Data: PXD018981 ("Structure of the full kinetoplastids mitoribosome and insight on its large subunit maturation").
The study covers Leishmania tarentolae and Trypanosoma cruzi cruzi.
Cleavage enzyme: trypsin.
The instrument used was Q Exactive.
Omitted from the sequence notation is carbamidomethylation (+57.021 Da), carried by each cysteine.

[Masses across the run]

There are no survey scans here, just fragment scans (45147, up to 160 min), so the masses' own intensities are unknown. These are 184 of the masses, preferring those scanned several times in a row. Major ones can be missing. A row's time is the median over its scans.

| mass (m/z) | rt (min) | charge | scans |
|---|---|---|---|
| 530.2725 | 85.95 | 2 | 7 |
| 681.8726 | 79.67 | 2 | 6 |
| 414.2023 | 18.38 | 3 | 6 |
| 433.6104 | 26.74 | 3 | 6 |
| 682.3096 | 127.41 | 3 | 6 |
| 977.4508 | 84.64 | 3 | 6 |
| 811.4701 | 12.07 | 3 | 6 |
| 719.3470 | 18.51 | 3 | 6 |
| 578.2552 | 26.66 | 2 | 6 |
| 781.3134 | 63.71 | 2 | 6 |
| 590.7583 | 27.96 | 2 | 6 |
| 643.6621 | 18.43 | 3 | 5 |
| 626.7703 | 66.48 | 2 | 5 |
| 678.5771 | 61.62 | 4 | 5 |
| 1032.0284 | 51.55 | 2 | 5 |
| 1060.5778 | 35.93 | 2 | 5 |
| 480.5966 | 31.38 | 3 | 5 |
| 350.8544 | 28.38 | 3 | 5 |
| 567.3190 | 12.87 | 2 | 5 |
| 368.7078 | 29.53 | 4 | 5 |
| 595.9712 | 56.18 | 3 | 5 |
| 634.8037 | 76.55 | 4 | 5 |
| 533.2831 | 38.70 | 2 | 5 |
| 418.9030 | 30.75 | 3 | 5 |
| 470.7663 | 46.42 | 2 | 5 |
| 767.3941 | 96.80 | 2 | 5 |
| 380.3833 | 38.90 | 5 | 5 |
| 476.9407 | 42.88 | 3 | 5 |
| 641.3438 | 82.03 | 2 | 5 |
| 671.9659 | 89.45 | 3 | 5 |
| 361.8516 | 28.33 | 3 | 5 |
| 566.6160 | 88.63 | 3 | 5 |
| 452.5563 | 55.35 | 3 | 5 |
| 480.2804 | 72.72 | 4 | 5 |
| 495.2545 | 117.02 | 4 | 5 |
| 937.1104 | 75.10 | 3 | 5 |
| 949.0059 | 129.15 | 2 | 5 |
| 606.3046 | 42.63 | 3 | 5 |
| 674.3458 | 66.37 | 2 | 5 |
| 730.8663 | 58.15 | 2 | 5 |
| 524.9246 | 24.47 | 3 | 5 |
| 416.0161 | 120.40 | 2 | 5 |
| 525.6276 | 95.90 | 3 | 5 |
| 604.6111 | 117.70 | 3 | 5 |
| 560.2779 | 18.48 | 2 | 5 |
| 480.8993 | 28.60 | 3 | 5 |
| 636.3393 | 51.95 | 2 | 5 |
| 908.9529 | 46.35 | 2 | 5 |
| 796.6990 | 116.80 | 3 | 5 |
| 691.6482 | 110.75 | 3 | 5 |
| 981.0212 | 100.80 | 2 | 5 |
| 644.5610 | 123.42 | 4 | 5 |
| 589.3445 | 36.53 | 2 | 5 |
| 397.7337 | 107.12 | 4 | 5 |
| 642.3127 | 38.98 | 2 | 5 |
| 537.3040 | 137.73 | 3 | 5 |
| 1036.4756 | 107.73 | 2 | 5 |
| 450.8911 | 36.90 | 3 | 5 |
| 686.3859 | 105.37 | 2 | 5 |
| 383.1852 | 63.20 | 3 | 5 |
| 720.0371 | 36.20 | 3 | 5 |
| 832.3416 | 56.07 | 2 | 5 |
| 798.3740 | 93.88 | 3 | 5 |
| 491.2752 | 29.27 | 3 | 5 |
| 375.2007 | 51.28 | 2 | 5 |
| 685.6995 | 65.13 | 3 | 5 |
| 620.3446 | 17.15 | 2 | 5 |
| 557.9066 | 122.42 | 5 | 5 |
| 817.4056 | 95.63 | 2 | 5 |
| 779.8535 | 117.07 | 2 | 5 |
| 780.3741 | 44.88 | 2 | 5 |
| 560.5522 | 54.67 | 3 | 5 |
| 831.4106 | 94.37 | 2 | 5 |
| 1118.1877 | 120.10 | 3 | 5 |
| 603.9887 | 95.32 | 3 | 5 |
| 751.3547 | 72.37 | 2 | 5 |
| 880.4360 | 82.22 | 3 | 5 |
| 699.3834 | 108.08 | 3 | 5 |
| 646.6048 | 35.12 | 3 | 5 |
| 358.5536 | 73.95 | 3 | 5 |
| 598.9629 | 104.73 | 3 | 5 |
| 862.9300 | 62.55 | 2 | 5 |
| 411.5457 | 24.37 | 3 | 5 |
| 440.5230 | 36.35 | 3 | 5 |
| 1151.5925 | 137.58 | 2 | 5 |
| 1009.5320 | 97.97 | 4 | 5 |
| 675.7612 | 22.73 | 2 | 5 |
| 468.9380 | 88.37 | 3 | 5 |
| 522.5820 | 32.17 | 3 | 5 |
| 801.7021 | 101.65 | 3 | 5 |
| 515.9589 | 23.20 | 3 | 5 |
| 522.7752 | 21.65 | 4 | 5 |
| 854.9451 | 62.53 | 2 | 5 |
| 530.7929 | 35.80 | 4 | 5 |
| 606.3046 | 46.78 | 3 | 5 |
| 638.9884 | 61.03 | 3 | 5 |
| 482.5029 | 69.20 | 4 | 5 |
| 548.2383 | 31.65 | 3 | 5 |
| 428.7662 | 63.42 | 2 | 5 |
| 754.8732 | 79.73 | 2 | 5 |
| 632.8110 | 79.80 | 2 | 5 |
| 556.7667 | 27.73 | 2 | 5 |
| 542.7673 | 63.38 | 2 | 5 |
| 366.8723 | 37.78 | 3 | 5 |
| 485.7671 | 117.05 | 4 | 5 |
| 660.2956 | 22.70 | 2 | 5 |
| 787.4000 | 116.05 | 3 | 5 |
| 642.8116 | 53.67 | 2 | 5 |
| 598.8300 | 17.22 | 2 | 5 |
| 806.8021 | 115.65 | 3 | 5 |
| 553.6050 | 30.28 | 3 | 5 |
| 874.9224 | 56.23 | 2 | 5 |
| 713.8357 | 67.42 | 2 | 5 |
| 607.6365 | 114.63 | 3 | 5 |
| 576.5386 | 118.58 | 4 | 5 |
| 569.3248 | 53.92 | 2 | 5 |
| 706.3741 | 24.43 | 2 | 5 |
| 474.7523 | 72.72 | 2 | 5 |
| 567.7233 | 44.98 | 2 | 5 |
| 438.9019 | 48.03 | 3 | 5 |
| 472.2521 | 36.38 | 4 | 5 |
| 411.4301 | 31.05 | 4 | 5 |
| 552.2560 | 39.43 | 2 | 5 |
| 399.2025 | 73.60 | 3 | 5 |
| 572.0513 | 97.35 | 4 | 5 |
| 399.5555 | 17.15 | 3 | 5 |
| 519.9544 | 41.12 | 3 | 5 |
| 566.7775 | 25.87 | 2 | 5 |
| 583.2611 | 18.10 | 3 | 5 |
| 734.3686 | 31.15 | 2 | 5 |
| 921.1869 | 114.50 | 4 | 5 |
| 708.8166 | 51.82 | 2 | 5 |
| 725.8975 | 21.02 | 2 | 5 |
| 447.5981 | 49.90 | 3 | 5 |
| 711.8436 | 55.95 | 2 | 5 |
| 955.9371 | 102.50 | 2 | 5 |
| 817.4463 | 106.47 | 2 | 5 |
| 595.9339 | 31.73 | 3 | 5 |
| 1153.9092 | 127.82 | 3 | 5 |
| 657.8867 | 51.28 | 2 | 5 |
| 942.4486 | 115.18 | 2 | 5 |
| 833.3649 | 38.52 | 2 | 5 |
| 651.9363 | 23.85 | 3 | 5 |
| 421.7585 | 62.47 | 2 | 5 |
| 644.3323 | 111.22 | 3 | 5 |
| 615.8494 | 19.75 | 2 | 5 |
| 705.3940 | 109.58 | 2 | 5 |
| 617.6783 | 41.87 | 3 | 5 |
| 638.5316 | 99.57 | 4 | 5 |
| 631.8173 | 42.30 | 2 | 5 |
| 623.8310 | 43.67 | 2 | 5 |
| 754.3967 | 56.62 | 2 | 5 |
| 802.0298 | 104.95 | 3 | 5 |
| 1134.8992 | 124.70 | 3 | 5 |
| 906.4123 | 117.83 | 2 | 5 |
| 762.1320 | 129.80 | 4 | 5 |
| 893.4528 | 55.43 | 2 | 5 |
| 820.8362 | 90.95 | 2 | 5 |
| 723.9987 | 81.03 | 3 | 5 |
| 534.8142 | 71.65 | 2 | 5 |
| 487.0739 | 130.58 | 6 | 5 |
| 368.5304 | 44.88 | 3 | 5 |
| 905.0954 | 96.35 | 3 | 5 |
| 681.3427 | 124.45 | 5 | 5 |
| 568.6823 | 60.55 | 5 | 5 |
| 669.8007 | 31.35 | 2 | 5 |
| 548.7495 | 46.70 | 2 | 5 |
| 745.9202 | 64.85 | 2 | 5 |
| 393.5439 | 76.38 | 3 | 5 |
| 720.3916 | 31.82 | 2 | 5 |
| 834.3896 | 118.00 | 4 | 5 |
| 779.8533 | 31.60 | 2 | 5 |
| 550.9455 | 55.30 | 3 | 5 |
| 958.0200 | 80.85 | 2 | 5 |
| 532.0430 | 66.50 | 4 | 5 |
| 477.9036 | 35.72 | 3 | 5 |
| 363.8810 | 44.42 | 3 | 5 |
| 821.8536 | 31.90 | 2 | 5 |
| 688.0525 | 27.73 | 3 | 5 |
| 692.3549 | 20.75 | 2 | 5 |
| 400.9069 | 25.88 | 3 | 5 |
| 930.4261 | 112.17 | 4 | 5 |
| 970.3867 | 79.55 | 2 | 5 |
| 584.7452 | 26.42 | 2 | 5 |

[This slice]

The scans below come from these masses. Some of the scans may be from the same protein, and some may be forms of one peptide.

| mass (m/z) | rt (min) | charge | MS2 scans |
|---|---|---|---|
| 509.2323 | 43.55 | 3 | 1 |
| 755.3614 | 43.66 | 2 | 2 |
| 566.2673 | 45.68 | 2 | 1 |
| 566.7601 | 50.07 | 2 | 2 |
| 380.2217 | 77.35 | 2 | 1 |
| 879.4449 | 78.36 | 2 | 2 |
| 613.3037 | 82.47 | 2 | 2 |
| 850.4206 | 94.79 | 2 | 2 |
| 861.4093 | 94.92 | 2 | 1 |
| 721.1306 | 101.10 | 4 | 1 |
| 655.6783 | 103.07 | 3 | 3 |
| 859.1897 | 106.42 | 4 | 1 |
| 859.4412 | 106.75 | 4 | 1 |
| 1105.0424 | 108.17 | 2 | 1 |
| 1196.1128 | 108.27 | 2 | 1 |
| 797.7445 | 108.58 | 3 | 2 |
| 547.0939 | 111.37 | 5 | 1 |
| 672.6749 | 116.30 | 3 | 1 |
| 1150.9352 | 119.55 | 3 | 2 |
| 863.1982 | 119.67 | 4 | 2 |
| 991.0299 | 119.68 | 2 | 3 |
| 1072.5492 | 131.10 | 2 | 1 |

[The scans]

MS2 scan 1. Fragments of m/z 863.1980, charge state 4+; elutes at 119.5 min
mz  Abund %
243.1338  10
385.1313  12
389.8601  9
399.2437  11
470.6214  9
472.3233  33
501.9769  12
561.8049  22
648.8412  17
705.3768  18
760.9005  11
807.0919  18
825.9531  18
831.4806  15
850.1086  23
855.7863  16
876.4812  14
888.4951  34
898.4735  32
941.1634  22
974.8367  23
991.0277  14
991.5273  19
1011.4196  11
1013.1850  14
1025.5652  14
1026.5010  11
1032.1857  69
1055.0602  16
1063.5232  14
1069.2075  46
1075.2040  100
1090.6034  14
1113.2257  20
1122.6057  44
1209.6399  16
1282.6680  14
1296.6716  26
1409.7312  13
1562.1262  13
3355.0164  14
Peak assignments:
472.3233: y4
831.4806: y7 +PFD
888.4951: y8 +G
1025.5652: y9 +H
1122.6057: y10 +P
561.8049: y10^2
1209.6399: y11 +S
1296.6716: y12 +S
648.8412: y12^2
1409.7312: y13 +L
705.3768: y13^2
825.9531: y15^2 +IQ
876.4812: y16^2 +T
991.0277: y18^2 +TQ
1055.0602: y19^2 +K
1090.6034: y20^2 +A
1282.6680: y23^2 +QQQ
898.4735: y24^3 +E
941.1634: y25^3 +Q
974.8367: y26^3 +T
1013.1850: y27^3 +D
1032.1857: y28^3 +G
1075.2040: y29^3 +E
760.9005: y14-NH3^2
243.1338: LE internal
991.5273: y18^2 13C
Peptide call: LLEGDTQEQQQAKTQTIQLSSPHGPFDLAIR (99%)

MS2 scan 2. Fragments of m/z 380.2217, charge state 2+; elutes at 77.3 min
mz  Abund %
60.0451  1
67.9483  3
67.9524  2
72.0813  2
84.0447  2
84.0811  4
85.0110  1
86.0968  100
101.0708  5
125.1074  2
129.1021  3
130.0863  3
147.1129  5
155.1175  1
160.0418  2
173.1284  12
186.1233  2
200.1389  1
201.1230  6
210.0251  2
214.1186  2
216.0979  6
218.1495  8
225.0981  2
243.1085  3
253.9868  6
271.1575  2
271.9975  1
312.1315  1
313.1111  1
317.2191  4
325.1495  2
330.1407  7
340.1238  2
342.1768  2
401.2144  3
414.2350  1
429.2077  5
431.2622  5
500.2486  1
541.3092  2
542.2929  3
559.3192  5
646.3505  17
Peak assignments:
147.1129: y1 +K
218.1495: y2 +A
317.2191: y3 +V
431.2622: y4 +N
559.3192: y5 +Q
646.3505: y6 +S
201.1230: b2 +LS
542.2929: b5 +QNV
129.1021: y1-H2O
130.0863: y1-NH3
200.1389: y2-H2O
414.2350: y4-NH3
173.1284: a2
186.1233: NV-CO internal
214.1186: NV internal
216.0979: SQ internal
243.1085: QN internal
312.1315: SQN-H2O internal
330.1407: SQN internal
342.1768: QNV internal
429.2077: SQNV internal
60.0451: S immonium
72.0813: V immonium
84.0447: Q-NH3 immonium
84.0811: K-NH3 immonium
86.0968: L/I immonium
101.0708: Q immonium
Peptide call: LSQNVAK (99%)

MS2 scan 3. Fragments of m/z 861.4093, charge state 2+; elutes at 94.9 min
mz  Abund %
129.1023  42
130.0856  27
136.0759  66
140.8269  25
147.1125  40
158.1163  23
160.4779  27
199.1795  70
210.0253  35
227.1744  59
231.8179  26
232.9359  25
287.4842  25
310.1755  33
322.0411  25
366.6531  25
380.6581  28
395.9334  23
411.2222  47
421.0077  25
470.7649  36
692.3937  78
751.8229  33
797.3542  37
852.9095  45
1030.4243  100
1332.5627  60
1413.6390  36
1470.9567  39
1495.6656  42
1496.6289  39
Peak assignments:
147.1125: y1 +K
310.1755: y2 +Y
411.2222: y3 +T
692.3937: y6 +PAL
227.1744: b2 +IL
1030.4243: b9
129.1023: y1-H2O
130.0856: y1-NH3
199.1795: a2
136.0759: Y immonium
Peptide call: ILYGSAQCDPALTYK + a sodium ion in place of a proton (+21.982 Da) (site open) (40%); else something else (60%)

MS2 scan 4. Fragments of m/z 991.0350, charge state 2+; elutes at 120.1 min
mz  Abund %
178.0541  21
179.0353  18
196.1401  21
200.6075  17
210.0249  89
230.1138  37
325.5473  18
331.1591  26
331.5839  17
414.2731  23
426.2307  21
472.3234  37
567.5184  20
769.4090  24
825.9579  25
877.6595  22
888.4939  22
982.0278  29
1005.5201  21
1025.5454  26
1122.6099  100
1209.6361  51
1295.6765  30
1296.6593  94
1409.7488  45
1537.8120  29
Relative to scan 1, the neutral mass is about 1468.71 Da lighter. The peaks in common include scan 1's y4, y8, y9, y10, y11, y12, y13 and y15^2.
Peak assignments:
472.3234: y4
888.4939: y8
1025.5454: y9 +H
1122.6099: y10 +P
1209.6361: y11 +S
1296.6593: y12 +S
1409.7488: y13 +L
1537.8120: y14 +Q
769.4090: y14^2
825.9579: y15^2 +I
230.1138: b2 +TQ
331.1591: b3 +T
426.2307: b4-H2O
982.0278: parent-H2O^2
Peptide call: TQTIQLSSPHGPFDLAIR (90%)

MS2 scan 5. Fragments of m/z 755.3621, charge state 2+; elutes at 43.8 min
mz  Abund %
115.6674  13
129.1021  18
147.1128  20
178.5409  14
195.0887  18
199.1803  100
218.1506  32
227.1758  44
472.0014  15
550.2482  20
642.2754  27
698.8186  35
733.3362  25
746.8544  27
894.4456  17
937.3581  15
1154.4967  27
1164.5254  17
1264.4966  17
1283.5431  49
Peak assignments:
147.1128: y1 +K
218.1506: y2 +A
1154.4967: y10
1283.5431: y11 +E
642.2754: y11^2
698.8186: y12^2 +L
227.1758: b2 +LL
550.2482: b5 +EGD[Cation:Na]
1164.5254: b10
129.1021: y1-H2O
199.1803: a2
746.8544: parent-NH3^2
Peptide call: LLEGDTQEQQQAK, carrying a sodium ion in place of a proton (+21.982 Da) at an undetermined site (90%)

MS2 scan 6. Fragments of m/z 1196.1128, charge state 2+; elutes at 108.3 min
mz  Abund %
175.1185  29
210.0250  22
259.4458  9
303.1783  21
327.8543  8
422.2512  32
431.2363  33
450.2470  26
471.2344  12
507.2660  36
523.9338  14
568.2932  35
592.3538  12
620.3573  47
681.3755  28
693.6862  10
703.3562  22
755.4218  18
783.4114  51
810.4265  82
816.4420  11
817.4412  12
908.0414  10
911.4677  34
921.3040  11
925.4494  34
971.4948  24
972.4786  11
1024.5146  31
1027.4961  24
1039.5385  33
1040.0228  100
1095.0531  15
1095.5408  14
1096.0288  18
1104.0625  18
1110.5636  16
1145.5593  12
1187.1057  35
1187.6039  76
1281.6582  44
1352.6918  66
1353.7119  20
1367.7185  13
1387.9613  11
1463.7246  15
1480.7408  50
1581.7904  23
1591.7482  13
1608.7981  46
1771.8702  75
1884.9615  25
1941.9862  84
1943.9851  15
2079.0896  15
Peak assignments:
175.1185: y1 +R
303.1783: y2 +Q
431.2363: y3 +Q
568.2932: y4 +H
681.3755: y5 +L
810.4265: y6 +E
925.4494: y7 +D
1024.5146: y8 +V
1281.6582: y11 +SGI
1352.6918: y12 +A
1480.7408: y13 +Q
1608.7981: y14 +Q
1771.8702: y15 +Y
1884.9615: y16 +L
1941.9862: y17 +G
971.4948: y17^2
1040.0228: y18^2 +H
1104.0625: y19^2 +Q
450.2470: b4
507.2660: b5 +G
620.3573: b6 +L
783.4114: b7 +Y
911.4677: b8 +Q
1039.5385: b9 +Q
1110.5636: b10 +A
1367.7185: b13 +SGI
1581.7904: b15 +VD
1463.7246: y13-NH3
1095.0531: y19-H2O^2
1095.5408: y19-NH3^2
1943.9851: b18-NH3
972.4786: b18-NH3^2
422.2512: a4
592.3538: a6
755.4218: a7
1187.1057: parent-H2O^2
1187.6039: parent-NH3^2
471.2344: HGLY internal
Peptide call: LAQHGLYQQASGIVDELHQQR (99%)

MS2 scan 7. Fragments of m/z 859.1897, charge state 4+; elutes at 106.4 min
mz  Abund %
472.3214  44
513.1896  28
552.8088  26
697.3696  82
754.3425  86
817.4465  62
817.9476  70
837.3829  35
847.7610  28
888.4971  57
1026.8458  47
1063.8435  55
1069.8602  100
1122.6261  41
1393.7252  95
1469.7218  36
Peak assignments:
472.3214: y4
888.4971: y8
1122.6261: y10 +PH
1393.7252: y13 +PSS
697.3696: y13^2
817.9476: y15^2 +IQ
1026.8458: y28^3
1069.8602: y29^3 +E
1469.7218: b13
552.8088: y10-H2O^2
Peptide call: LLEGDTQEQQQAKTQTIQPSSPHGPFDLAIR (90%)

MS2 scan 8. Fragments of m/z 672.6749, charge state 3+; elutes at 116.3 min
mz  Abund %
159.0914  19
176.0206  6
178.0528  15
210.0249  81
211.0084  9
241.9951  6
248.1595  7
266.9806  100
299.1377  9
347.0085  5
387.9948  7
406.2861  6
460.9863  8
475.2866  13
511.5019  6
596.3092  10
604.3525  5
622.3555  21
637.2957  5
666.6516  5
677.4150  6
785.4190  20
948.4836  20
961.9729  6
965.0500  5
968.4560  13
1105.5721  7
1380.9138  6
Peak assignments:
248.1595: y2 +TK
475.2866: y5 +GGI
622.3555: y6 +F
785.4190: y7 +Y
948.4836: y8 +Y
596.3092: b5
968.4560: b8 +WEG
159.0914: W immonium
Peptide call: KPQNQWEGVYYFGGITK picked at isotope +1 (90%)

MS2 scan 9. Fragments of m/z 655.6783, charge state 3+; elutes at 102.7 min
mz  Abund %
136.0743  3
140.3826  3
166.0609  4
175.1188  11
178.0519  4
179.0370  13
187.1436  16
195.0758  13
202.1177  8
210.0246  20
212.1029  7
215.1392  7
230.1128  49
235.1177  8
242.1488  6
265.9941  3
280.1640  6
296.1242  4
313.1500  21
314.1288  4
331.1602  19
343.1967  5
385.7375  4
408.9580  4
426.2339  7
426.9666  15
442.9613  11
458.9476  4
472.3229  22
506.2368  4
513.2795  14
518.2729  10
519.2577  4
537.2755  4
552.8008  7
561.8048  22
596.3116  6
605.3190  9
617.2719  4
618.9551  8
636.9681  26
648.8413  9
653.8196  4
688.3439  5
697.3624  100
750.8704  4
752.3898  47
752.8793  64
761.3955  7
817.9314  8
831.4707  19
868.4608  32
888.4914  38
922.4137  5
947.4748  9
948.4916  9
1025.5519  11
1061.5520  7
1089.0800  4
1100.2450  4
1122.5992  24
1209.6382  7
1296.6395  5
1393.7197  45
Against scan 7, this peptide measures about 1468.72 Da lighter. Recurring here: that scan's y4, y8, y13, y13^2 and y15^2.
Peak assignments:
175.1188: y1 +R
472.3229: y4 +LAI
831.4707: y7 +PFD
888.4914: y8 +G
1025.5519: y9 +H
513.2795: y9^2
1122.5992: y10 +P
561.8048: y10^2
1209.6382: y11 +S
605.3190: y11^2
648.8413: y12^2 +S
1393.7197: y13 +P
697.3624: y13^2
761.3955: y14^2 +Q
817.9314: y15^2 +I
868.4608: y16^2 +T
230.1128: b2 +TQ
331.1602: b3 +T
552.8008: y10-H2O^2
596.3116: y11-H2O^2
752.3898: y14-H2O^2
752.8793: y14-NH3^2
212.1029: b2-H2O
313.1500: b3-H2O
426.2339: b4-H2O
202.1177: a2
187.1436: TI-CO internal
215.1392: TI internal
235.1177: PH internal
242.1488: IQ internal
343.1967: QTI internal
506.2368: PSSPH internal
Peptide call: TQTIQPSSPHGPFDLAIR (99%)

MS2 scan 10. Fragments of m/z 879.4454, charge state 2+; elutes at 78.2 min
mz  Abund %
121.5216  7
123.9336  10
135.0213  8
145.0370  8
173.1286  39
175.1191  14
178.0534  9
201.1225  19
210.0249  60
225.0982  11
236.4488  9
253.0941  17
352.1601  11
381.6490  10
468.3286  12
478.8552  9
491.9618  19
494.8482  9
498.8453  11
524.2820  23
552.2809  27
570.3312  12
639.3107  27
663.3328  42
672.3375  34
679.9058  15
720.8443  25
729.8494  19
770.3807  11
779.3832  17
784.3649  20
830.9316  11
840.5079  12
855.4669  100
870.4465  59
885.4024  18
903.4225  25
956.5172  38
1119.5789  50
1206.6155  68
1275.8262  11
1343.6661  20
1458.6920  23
Peak assignments:
175.1191: y1 +R
570.3312: y5
855.4669: y8 +PTS
956.5172: y9 +T
1119.5789: y10 +Y
1206.6155: y11 +S
1343.6661: y12 +H
672.3375: y12^2
1458.6920: y13 +D
729.8494: y13^2
779.3832: y14^2 +V
201.1225: b2 +SI
552.2809: b5 +VDH
639.3107: b6 +S
903.4225: b8 +YT
663.3328: y12-H2O^2
720.8443: y13-H2O^2
770.3807: y14-H2O^2
784.3649: b7-H2O
885.4024: b8-H2O
173.1286: a2
524.2820: a5
870.4465: parent-H2O^2
225.0982: HS internal
253.0941: DH internal
352.1601: VDH internal
Peptide call: SIVDHSYTPTSGPLQR (99%)

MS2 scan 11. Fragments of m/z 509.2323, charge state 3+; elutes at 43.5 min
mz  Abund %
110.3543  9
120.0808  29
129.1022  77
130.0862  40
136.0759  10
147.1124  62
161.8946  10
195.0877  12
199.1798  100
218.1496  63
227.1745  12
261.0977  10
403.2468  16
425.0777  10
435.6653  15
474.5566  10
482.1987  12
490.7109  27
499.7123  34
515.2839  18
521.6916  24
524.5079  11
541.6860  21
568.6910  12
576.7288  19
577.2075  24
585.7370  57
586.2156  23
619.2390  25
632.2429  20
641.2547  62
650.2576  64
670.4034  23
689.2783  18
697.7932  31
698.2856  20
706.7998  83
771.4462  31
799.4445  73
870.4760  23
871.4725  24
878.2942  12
Against scan 5, the neutral mass is about 15.97 Da heavier. Shared peaks include that scan's b2, y1 and y2. Shifted by that mass, divided by the ion's charge: scan 5's y11^2 to 650.2576, y12^2 to 706.7998.
Peak assignments:
147.1124: y1 +K
218.1496: y2 +A
499.7123: y8^2
585.7370: y10^2 +GD
650.2576: y11^2 +E
706.7998: y12^2 +L
227.1745: b2 +LL
129.1022: y1-H2O
130.0862: y1-NH3
490.7109: y8-H2O^2
576.7288: y10-H2O^2
641.2547: y11-H2O^2
697.7932: y12-H2O^2
698.2856: y12-NH3^2
199.1798: a2
Peptide call: LLEGDTQEQQQAK and a calcium ion in place of two protons (+37.947 Da), position not fixed by the fragments (90%)

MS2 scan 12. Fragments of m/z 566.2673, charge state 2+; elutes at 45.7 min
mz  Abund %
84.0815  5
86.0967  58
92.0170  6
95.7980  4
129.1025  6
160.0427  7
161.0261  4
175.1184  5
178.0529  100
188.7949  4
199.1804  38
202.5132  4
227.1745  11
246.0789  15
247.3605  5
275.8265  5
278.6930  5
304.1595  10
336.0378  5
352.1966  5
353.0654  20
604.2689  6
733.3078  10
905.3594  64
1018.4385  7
Peak assignments:
175.1184: y1 +R
304.1595: y2 +E
604.2689: y5 +NGE
733.3078: y6 +E
905.3594: y8 +GD
1018.4385: y9 +L
227.1745: b2 +LL
199.1804: a2
86.0967: L/I immonium
Peptide call: LLGDENGEER (99%)

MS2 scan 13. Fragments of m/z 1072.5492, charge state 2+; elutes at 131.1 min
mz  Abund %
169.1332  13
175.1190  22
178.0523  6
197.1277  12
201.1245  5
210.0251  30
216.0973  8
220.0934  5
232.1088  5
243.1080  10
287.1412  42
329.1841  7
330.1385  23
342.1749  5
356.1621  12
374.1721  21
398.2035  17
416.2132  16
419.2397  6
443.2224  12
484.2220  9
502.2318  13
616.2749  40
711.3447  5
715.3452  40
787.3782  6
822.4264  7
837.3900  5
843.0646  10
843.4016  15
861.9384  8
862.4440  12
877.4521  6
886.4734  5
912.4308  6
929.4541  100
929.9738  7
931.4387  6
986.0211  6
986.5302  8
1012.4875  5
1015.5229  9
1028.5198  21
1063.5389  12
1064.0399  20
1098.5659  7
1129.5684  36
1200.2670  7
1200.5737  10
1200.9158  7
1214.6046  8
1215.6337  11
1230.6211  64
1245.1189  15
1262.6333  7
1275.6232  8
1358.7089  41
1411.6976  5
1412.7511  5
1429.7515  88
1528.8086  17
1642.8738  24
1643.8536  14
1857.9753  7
Peak assignments:
175.1190: y1 +R
419.2397: y3 +MI
929.4541: y7
1028.5198: y8 +V
1129.5684: y9 +T
1230.6211: y10 +T
1358.7089: y11 +K
1429.7515: y12 +A
1528.8086: y13 +V
1642.8738: y14 +N
986.0211: y17^2 +LSQ
287.1412: b2 +[Acetyl]-ML
374.1721: b3 +S
502.2318: b4 +Q
616.2749: b5 +N
715.3452: b6 +V
1015.5229: b9 +AKT
1215.6337: b11 +TV
912.4308: y7-NH3
877.4521: y15-NH3^2
356.1621: b3-H2O
484.2220: b4-H2O
1098.5659: b10-H2O
1063.5389: parent-H2O^2
1064.0399: parent-NH3^2
169.1332: VP-CO internal
197.1277: VP internal
201.1245: LS internal
216.0973: SQ internal
243.1080: QN internal
329.1841: LSQ internal
330.1385: SQN internal
342.1749: QNV internal
443.2224: LSQN internal
986.5302: y17^2 13C
Peptide call: [Acetyl]-MLSQNVAKTTVPSYYMIR (99%)

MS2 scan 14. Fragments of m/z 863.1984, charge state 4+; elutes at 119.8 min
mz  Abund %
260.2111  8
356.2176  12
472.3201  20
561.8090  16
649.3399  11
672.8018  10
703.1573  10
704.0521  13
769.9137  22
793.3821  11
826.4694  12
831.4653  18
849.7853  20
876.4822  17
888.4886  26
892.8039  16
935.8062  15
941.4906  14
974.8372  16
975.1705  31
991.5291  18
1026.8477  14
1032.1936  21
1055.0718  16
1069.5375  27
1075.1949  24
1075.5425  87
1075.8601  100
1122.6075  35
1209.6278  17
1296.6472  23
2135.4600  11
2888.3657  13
Same precursor as scan 1 and at about the same time. Recurring here: scan 1's y10^2, y11, y12, y16^2, y19^2, y26^3, y28^3 and y29^3.
Peak assignments:
472.3201: y4
831.4653: y7 +PFD
888.4886: y8 +G
1122.6075: y10 +PH
561.8090: y10^2
1209.6278: y11 +S
1296.6472: y12 +S
876.4822: y16^2
1055.0718: y19^2 +KTQ
974.8372: y26^3
1032.1936: y28^3 +GD
1075.1949: y29^3 +E
356.2176: b3 +LLE
975.1705: y26^3 13C
Peptide call: LLEGDTQEQQQAKTQTIQLSSPHGPFDLAIR (90%)

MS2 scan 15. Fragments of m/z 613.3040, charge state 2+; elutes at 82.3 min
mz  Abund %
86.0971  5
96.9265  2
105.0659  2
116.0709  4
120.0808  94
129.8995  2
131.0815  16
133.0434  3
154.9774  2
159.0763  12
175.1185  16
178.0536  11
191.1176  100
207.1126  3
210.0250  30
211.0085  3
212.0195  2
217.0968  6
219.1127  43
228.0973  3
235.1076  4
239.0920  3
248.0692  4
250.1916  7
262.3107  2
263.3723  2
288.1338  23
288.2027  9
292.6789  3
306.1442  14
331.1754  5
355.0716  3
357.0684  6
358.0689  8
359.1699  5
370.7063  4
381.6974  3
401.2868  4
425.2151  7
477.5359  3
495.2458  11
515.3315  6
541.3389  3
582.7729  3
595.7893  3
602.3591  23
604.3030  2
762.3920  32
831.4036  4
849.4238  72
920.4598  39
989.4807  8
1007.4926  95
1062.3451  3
Peak assignments:
175.1185: y1 +R
288.2027: y2 +L
401.2868: y3 +L
515.3315: y4 +N
602.3591: y5 +S
762.3920: y6 +C
381.6974: y6^2
849.4238: y7 +S
425.2151: y7^2
920.4598: y8 +A
1007.4926: y9 +S
219.1127: b2 +AF
306.1442: b3 +S
292.6789: y5-H2O^2
989.4807: y9-H2O
495.2458: y9-H2O^2
288.1338: b3-H2O
359.1699: b4-H2O
191.1176: a2
604.3030: parent-H2O^2
131.0815: SA-CO internal
159.0763: SA internal
207.1126: FS-CO internal
217.0968: FS-H2O internal
235.1076: FS internal
248.0692: SC internal
86.0971: L/I immonium
120.0808: F immonium
133.0434: C(cam) immonium
Peptide call: AFSASCSNLLR (99%)

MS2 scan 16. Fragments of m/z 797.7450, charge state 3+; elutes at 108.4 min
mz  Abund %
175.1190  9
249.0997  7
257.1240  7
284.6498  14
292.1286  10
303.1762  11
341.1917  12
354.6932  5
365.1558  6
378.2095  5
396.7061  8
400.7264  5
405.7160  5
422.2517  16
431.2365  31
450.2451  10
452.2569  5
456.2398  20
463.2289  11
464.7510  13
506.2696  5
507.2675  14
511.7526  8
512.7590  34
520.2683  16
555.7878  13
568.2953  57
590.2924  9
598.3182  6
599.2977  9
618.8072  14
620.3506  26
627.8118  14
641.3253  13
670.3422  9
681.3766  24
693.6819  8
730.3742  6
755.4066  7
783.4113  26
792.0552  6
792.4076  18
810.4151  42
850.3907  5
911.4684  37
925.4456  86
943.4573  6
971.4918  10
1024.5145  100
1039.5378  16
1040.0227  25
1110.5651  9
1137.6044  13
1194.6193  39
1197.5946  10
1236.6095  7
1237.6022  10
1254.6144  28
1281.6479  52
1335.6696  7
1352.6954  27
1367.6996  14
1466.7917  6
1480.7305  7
Same neutral mass as scan 6, at another charge and at about the same time. The peaks in common include scan 6's y6, y7, y8, y11, y12, y13, y17^2 and y18^2.
Peak assignments:
175.1190: y1 +R
303.1762: y2 +Q
431.2365: y3 +Q
568.2953: y4 +H
284.6498: y4^2
681.3766: y5 +L
341.1917: y5^2
810.4151: y6 +E
405.7160: y6^2
925.4456: y7 +D
463.2289: y7^2
1024.5145: y8 +V
512.7590: y8^2
1137.6044: y9 +I
1194.6193: y10 +G
1281.6479: y11 +S
641.3253: y11^2
1352.6954: y12 +A
1480.7305: y13 +Q
971.4918: y17^2
1040.0227: y18^2 +H
693.6819: y18^3
450.2451: b4
507.2675: b5 +G
620.3506: b6 +L
783.4113: b7 +Y
911.4684: b8 +Q
456.2398: b8^2
1039.5378: b9 +Q
520.2683: b9^2
1110.5651: b10 +A
555.7878: b10^2
1197.5946: b11 +S
599.2977: b11^2
1254.6144: b12 +G
627.8118: b12^2
1367.6996: b13 +I
1466.7917: b14 +V
792.4076: y6-H2O
396.7061: y6-H2O^2
1335.6696: y12-NH3
511.7526: b9-NH3^2
590.2924: b11-H2O^2
1236.6095: b12-H2O
1237.6022: b12-NH3
618.8072: b12-H2O^2
422.2517: a4
792.0552: parent-NH3^3
257.1240: QQ internal
292.1286: YQ internal
Peptide call: LAQHGLYQQASGIVDELHQQR (99%)

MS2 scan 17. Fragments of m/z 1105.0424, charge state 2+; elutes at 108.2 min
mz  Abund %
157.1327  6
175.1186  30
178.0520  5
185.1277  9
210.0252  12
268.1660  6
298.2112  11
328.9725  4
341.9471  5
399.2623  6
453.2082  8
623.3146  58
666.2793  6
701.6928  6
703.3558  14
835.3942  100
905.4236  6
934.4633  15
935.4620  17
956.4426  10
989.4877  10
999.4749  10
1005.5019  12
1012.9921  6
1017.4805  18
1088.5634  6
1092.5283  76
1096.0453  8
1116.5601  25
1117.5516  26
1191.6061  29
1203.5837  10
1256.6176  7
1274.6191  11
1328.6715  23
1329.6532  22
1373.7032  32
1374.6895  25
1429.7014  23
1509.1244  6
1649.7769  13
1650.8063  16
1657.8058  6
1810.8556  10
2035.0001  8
Peak assignments:
175.1186: y1 +R
453.2082: y3 +YD
623.3146: y5 +AV
835.3942: y7 +PD
934.4633: y8 +V
1005.5019: y9 +A
1092.5283: y10 +S
1191.6061: y11 +V
1328.6715: y12 +H
1429.7014: y13 +T
1649.7769: y15 +GY
905.4236: y16^2 +C
185.1277: b2 +AL
298.2112: b3 +L
399.2623: b4 +T
1017.4805: b9
1116.5601: b10 +V
1203.5837: b11 +S
1274.6191: b12 +A
1373.7032: b13 +V
999.4749: b9-H2O
1256.6176: b12-H2O
157.1327: a2
989.4877: a9
1096.0453: parent-NH3^2
268.1660: AVP internal
935.4620: y8 13C
Peptide call: ALLTCGYTHVSAVPDAVYDR picked at isotope +1 (99%)

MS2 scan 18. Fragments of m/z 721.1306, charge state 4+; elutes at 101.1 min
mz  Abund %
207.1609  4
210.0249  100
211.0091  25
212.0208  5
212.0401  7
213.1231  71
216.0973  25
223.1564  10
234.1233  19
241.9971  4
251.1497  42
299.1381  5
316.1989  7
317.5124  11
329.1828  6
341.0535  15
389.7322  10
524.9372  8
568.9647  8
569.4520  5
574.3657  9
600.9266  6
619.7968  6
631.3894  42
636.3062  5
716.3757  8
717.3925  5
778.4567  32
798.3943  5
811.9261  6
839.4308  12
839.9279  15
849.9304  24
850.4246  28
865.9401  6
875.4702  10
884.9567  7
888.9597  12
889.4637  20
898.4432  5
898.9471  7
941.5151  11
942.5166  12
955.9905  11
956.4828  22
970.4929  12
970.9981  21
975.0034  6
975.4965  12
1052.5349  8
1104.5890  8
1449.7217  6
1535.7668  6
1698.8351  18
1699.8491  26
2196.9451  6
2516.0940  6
Peak assignments:
574.3657: y5
631.3894: y6 +G
316.1989: y6^2
778.4567: y7 +F
389.7322: y7^2
941.5151: y8 +Y
1104.5890: y9 +Y
216.0973: b2 +TN
329.1828: b3 +L
839.4308: b14^2
888.9597: b15^2 +V
970.4929: b16^2 +Y
716.3757: parent-H2O^4
839.9279: b14^2 13C
889.4637: b15^2 13C
942.5166: y8 13C
970.9981: b16^2 13C
Peptide call: TNLPQRKPQNQWEGVYYFGGITKR picked at isotope +1 (90%)

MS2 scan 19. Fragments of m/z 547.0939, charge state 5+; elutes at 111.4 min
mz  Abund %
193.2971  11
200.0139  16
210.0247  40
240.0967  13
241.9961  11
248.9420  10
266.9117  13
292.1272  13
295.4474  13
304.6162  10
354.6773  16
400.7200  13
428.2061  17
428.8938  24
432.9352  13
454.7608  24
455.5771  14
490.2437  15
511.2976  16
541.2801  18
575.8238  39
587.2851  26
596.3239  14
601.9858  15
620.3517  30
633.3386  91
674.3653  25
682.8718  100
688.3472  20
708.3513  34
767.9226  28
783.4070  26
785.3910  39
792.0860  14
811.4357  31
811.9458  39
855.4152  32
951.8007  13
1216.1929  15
Relative to scan 16, the neutral mass is about 340.22 Da heavier. Recurring here: that scan's b6 and b7. Moved by the same mass, divided by the ion's charge: that scan's y4^2 to 454.7608 (y7^2 here), y5^2 to 511.2976 (y8^2 here), y6^2 to 575.8238 (y9^2 here), y7^2 to 633.3386 (y10^2 here), y8^2 to 682.8718 (y11^2 here).
Peak assignments:
454.7608: y7^2
511.2976: y8^2 +L
575.8238: y9^2 +E
633.3386: y10^2 +D
682.8718: y11^2 +V
455.5771: y11^3
767.9226: y13^2 +GI
811.4357: y14^2 +S
620.3517: b6
783.4070: b7 +Y
674.3653: y11-NH3^2
490.2437: b5-NH3
292.1272: YQ internal
Peptide call: LAQHGLYQQASGIVDELHQQRALR (90%)

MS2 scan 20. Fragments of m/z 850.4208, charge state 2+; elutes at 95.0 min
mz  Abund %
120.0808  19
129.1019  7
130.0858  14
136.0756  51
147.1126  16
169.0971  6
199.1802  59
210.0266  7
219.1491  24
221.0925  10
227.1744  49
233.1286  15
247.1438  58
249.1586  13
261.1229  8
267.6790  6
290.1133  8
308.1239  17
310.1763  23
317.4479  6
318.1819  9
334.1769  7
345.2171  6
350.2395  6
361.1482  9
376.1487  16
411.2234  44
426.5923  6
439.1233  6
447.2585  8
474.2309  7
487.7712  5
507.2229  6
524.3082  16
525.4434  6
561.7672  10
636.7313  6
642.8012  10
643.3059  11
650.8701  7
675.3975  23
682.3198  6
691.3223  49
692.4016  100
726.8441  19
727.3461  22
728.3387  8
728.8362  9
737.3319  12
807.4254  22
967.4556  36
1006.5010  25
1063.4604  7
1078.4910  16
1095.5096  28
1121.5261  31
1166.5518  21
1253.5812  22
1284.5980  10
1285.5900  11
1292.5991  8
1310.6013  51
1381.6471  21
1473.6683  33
Peak assignments:
147.1126: y1 +K
310.1763: y2 +Y
411.2234: y3 +T
524.3082: y4 +L
692.4016: y6 +PA
807.4254: y7 +D
967.4556: y8 +C
1095.5096: y9 +Q
1166.5518: y10 +A
1253.5812: y11 +S
1310.6013: y12 +G
1473.6683: y13 +Y
737.3319: y13^2
227.1744: b2 +IL
447.2585: b4 +YG
129.1019: y1-H2O
130.0858: y1-NH3
1078.4910: y9-NH3
1292.5991: y12-H2O
728.3387: y13-H2O^2
199.1802: a2
169.0971: PA internal
221.0925: YG internal
290.1133: YGS-H2O internal
308.1239: YGS internal
334.1769: LYG internal
136.0756: Y immonium
728.8362: y13-H2O^2 13C
Peptide call: ILYGSAQCDPALTYK (99%)

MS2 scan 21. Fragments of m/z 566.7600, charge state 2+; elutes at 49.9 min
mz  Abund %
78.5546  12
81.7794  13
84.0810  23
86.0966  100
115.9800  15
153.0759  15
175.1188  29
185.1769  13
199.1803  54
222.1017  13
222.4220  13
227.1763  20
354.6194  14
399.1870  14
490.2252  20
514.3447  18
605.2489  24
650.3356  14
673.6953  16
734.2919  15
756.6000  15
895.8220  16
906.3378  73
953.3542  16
Compared with scan 12, this peptide measures about 0.99 Da heavier. The peaks in common include that scan's b2 and y1. Shifted by that mass: that scan's y5 to 605.2489, y6 to 734.2919, y8 to 906.3378.
Peak assignments:
175.1188: y1 +R
490.2252: y4 +GEE
605.2489: y5 +N[Deamidated]
734.2919: y6 +E
906.3378: y8 +GD
227.1763: b2 +LL
199.1803: a2
86.0966: L/I immonium
Peptide call: LLGDEN[Deamidated]GEER (99%)

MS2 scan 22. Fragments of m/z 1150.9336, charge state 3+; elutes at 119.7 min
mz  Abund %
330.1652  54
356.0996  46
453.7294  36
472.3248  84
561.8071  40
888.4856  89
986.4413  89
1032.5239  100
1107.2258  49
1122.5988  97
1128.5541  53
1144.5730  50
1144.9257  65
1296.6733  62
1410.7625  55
Peak assignments:
472.3248: y4
888.4856: y8
1122.5988: y10 +PH
561.8071: y10^2
1296.6733: y12 +SS
1144.9257: parent-NH3^3
Peptide call: LLEGDTQEQQQAKTQTIQLSSPHGPFDLAIR picked at isotope +1 (55%); else something else (45%)

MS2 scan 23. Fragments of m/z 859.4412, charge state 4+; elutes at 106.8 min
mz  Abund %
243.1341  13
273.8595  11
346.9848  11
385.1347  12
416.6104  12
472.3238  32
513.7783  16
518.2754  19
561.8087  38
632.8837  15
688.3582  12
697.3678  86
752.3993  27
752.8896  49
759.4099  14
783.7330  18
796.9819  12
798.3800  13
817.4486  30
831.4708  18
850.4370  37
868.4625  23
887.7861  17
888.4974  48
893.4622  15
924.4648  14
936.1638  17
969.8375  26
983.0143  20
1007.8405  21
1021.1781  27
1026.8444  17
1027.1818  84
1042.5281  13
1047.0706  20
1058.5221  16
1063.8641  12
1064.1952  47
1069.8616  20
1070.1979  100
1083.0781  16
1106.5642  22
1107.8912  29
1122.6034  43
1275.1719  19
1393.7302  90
Peak assignments:
472.3238: y4
831.4708: y7 +PFD
888.4974: y8 +G
1122.6034: y10 +PH
561.8087: y10^2
1393.7302: y13 +PSS
697.3678: y13^2
868.4625: y16^2 +TIQ
983.0143: y18^2 +TQ
1047.0706: y19^2 +K
1007.8405: y27^3
1026.8444: y28^3 +G
1069.8616: y29^3 +E
688.3582: y13-H2O^2
752.3993: y14-H2O^2
752.8896: y14-NH3^2
243.1341: LE internal
1027.1818: y28^3 13C
1070.1979: y29^3 13C
Peptide call: LLEGDTQEQQQAKTQTIQPSSPHGPFDLAIR picked at isotope +1 (85%); else something else (15%)

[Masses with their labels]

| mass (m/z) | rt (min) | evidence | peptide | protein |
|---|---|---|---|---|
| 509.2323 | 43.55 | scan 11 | LLEGDTQEQQQAK with a calcium ion in place of two protons (+37.947 Da) (unlocalised) | Uncharacterized protein (A0A7J6Y4Y3) |
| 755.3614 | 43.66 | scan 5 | LLEGDTQEQQQAK with a sodium ion in place of a proton (+21.982 Da); the site is not settled | Uncharacterized protein (A0A7J6Y4Y3) |
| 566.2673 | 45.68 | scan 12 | LLGDENGEER | Uncharacterized protein (A0A7J6Y4Y3) |
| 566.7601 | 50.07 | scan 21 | LLGDEN[Deamidated]GEER | Uncharacterized protein (A0A7J6Y4Y3) |
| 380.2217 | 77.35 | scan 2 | LSQNVAK | Uncharacterized protein (A0A7J6Y4Y3) |
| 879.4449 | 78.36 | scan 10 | SIVDHSYTPTSGPLQR | Uncharacterized protein (A0A7J6Y4Y3) |
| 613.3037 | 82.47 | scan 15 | AFSASCSNLLR | Uncharacterized protein (A0A7J6Y4Y3) |
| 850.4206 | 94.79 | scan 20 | ILYGSAQCDPALTYK | Uncharacterized protein (A0A7J6Y4Y3) |
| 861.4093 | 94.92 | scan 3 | ILYGSAQCDPALTYK and a sodium ion in place of a proton (+21.982 Da), position not fixed by the fragments (only a guess) | Uncharacterized protein (A0A7J6Y4Y3), if the peptide is right |
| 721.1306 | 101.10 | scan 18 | TNLPQRKPQNQWEGVYYFGGITKR picked at isotope +1 | Uncharacterized protein (A0A7J6Y4Y3) |
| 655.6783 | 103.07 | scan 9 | TQTIQPSSPHGPFDLAIR | Uncharacterized protein (A0A7J6Y4Y3) |
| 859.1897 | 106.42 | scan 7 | LLEGDTQEQQQAKTQTIQPSSPHGPFDLAIR | Uncharacterized protein (A0A7J6Y4Y3) |
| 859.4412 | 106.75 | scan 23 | LLEGDTQEQQQAKTQTIQPSSPHGPFDLAIR picked at isotope +1 | Uncharacterized protein (A0A7J6Y4Y3) |
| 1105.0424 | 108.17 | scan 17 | ALLTCGYTHVSAVPDAVYDR picked at isotope +1 | Uncharacterized protein (A0A7J6Y4Y3) |
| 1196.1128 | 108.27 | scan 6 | LAQHGLYQQASGIVDELHQQR | Uncharacterized protein (A0A7J6Y4Y3) |
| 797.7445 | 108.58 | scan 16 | LAQHGLYQQASGIVDELHQQR | Uncharacterized protein (A0A7J6Y4Y3) |
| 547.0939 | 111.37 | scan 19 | LAQHGLYQQASGIVDELHQQRALR | Uncharacterized protein (A0A7J6Y4Y3) |
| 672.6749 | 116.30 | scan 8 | KPQNQWEGVYYFGGITK picked at isotope +1 | Uncharacterized protein (A0A7J6Y4Y3) |
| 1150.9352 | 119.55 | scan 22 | LLEGDTQEQQQAKTQTIQLSSPHGPFDLAIR picked at isotope +1 (uncertain) | a variant or close relative of Uncharacterized protein (A0A7J6Y4Y3), if the peptide is right |
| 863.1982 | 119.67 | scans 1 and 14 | LLEGDTQEQQQAKTQTIQLSSPHGPFDLAIR | a variant or close relative of Uncharacterized protein (A0A7J6Y4Y3) |
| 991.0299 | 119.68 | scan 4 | TQTIQLSSPHGPFDLAIR | a variant or close relative of Uncharacterized protein (A0A7J6Y4Y3) |
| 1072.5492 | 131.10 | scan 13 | [Acetyl]-MLSQNVAKTTVPSYYMIR | Uncharacterized protein (A0A7J6Y4Y3) |

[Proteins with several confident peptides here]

- Scans 1, 2, 4, 5, 6, 7, 8, 9, 10, 11, 12, 13, 14, 15, 16, 17, 18, 19, 20, 21 and 23: 16 peptides of Uncharacterized protein (ECC02_005518, A0A7J6Y4Y3, Trypanosoma cruzi) or of its close relatives. Scans 3 and 22 may belong here too.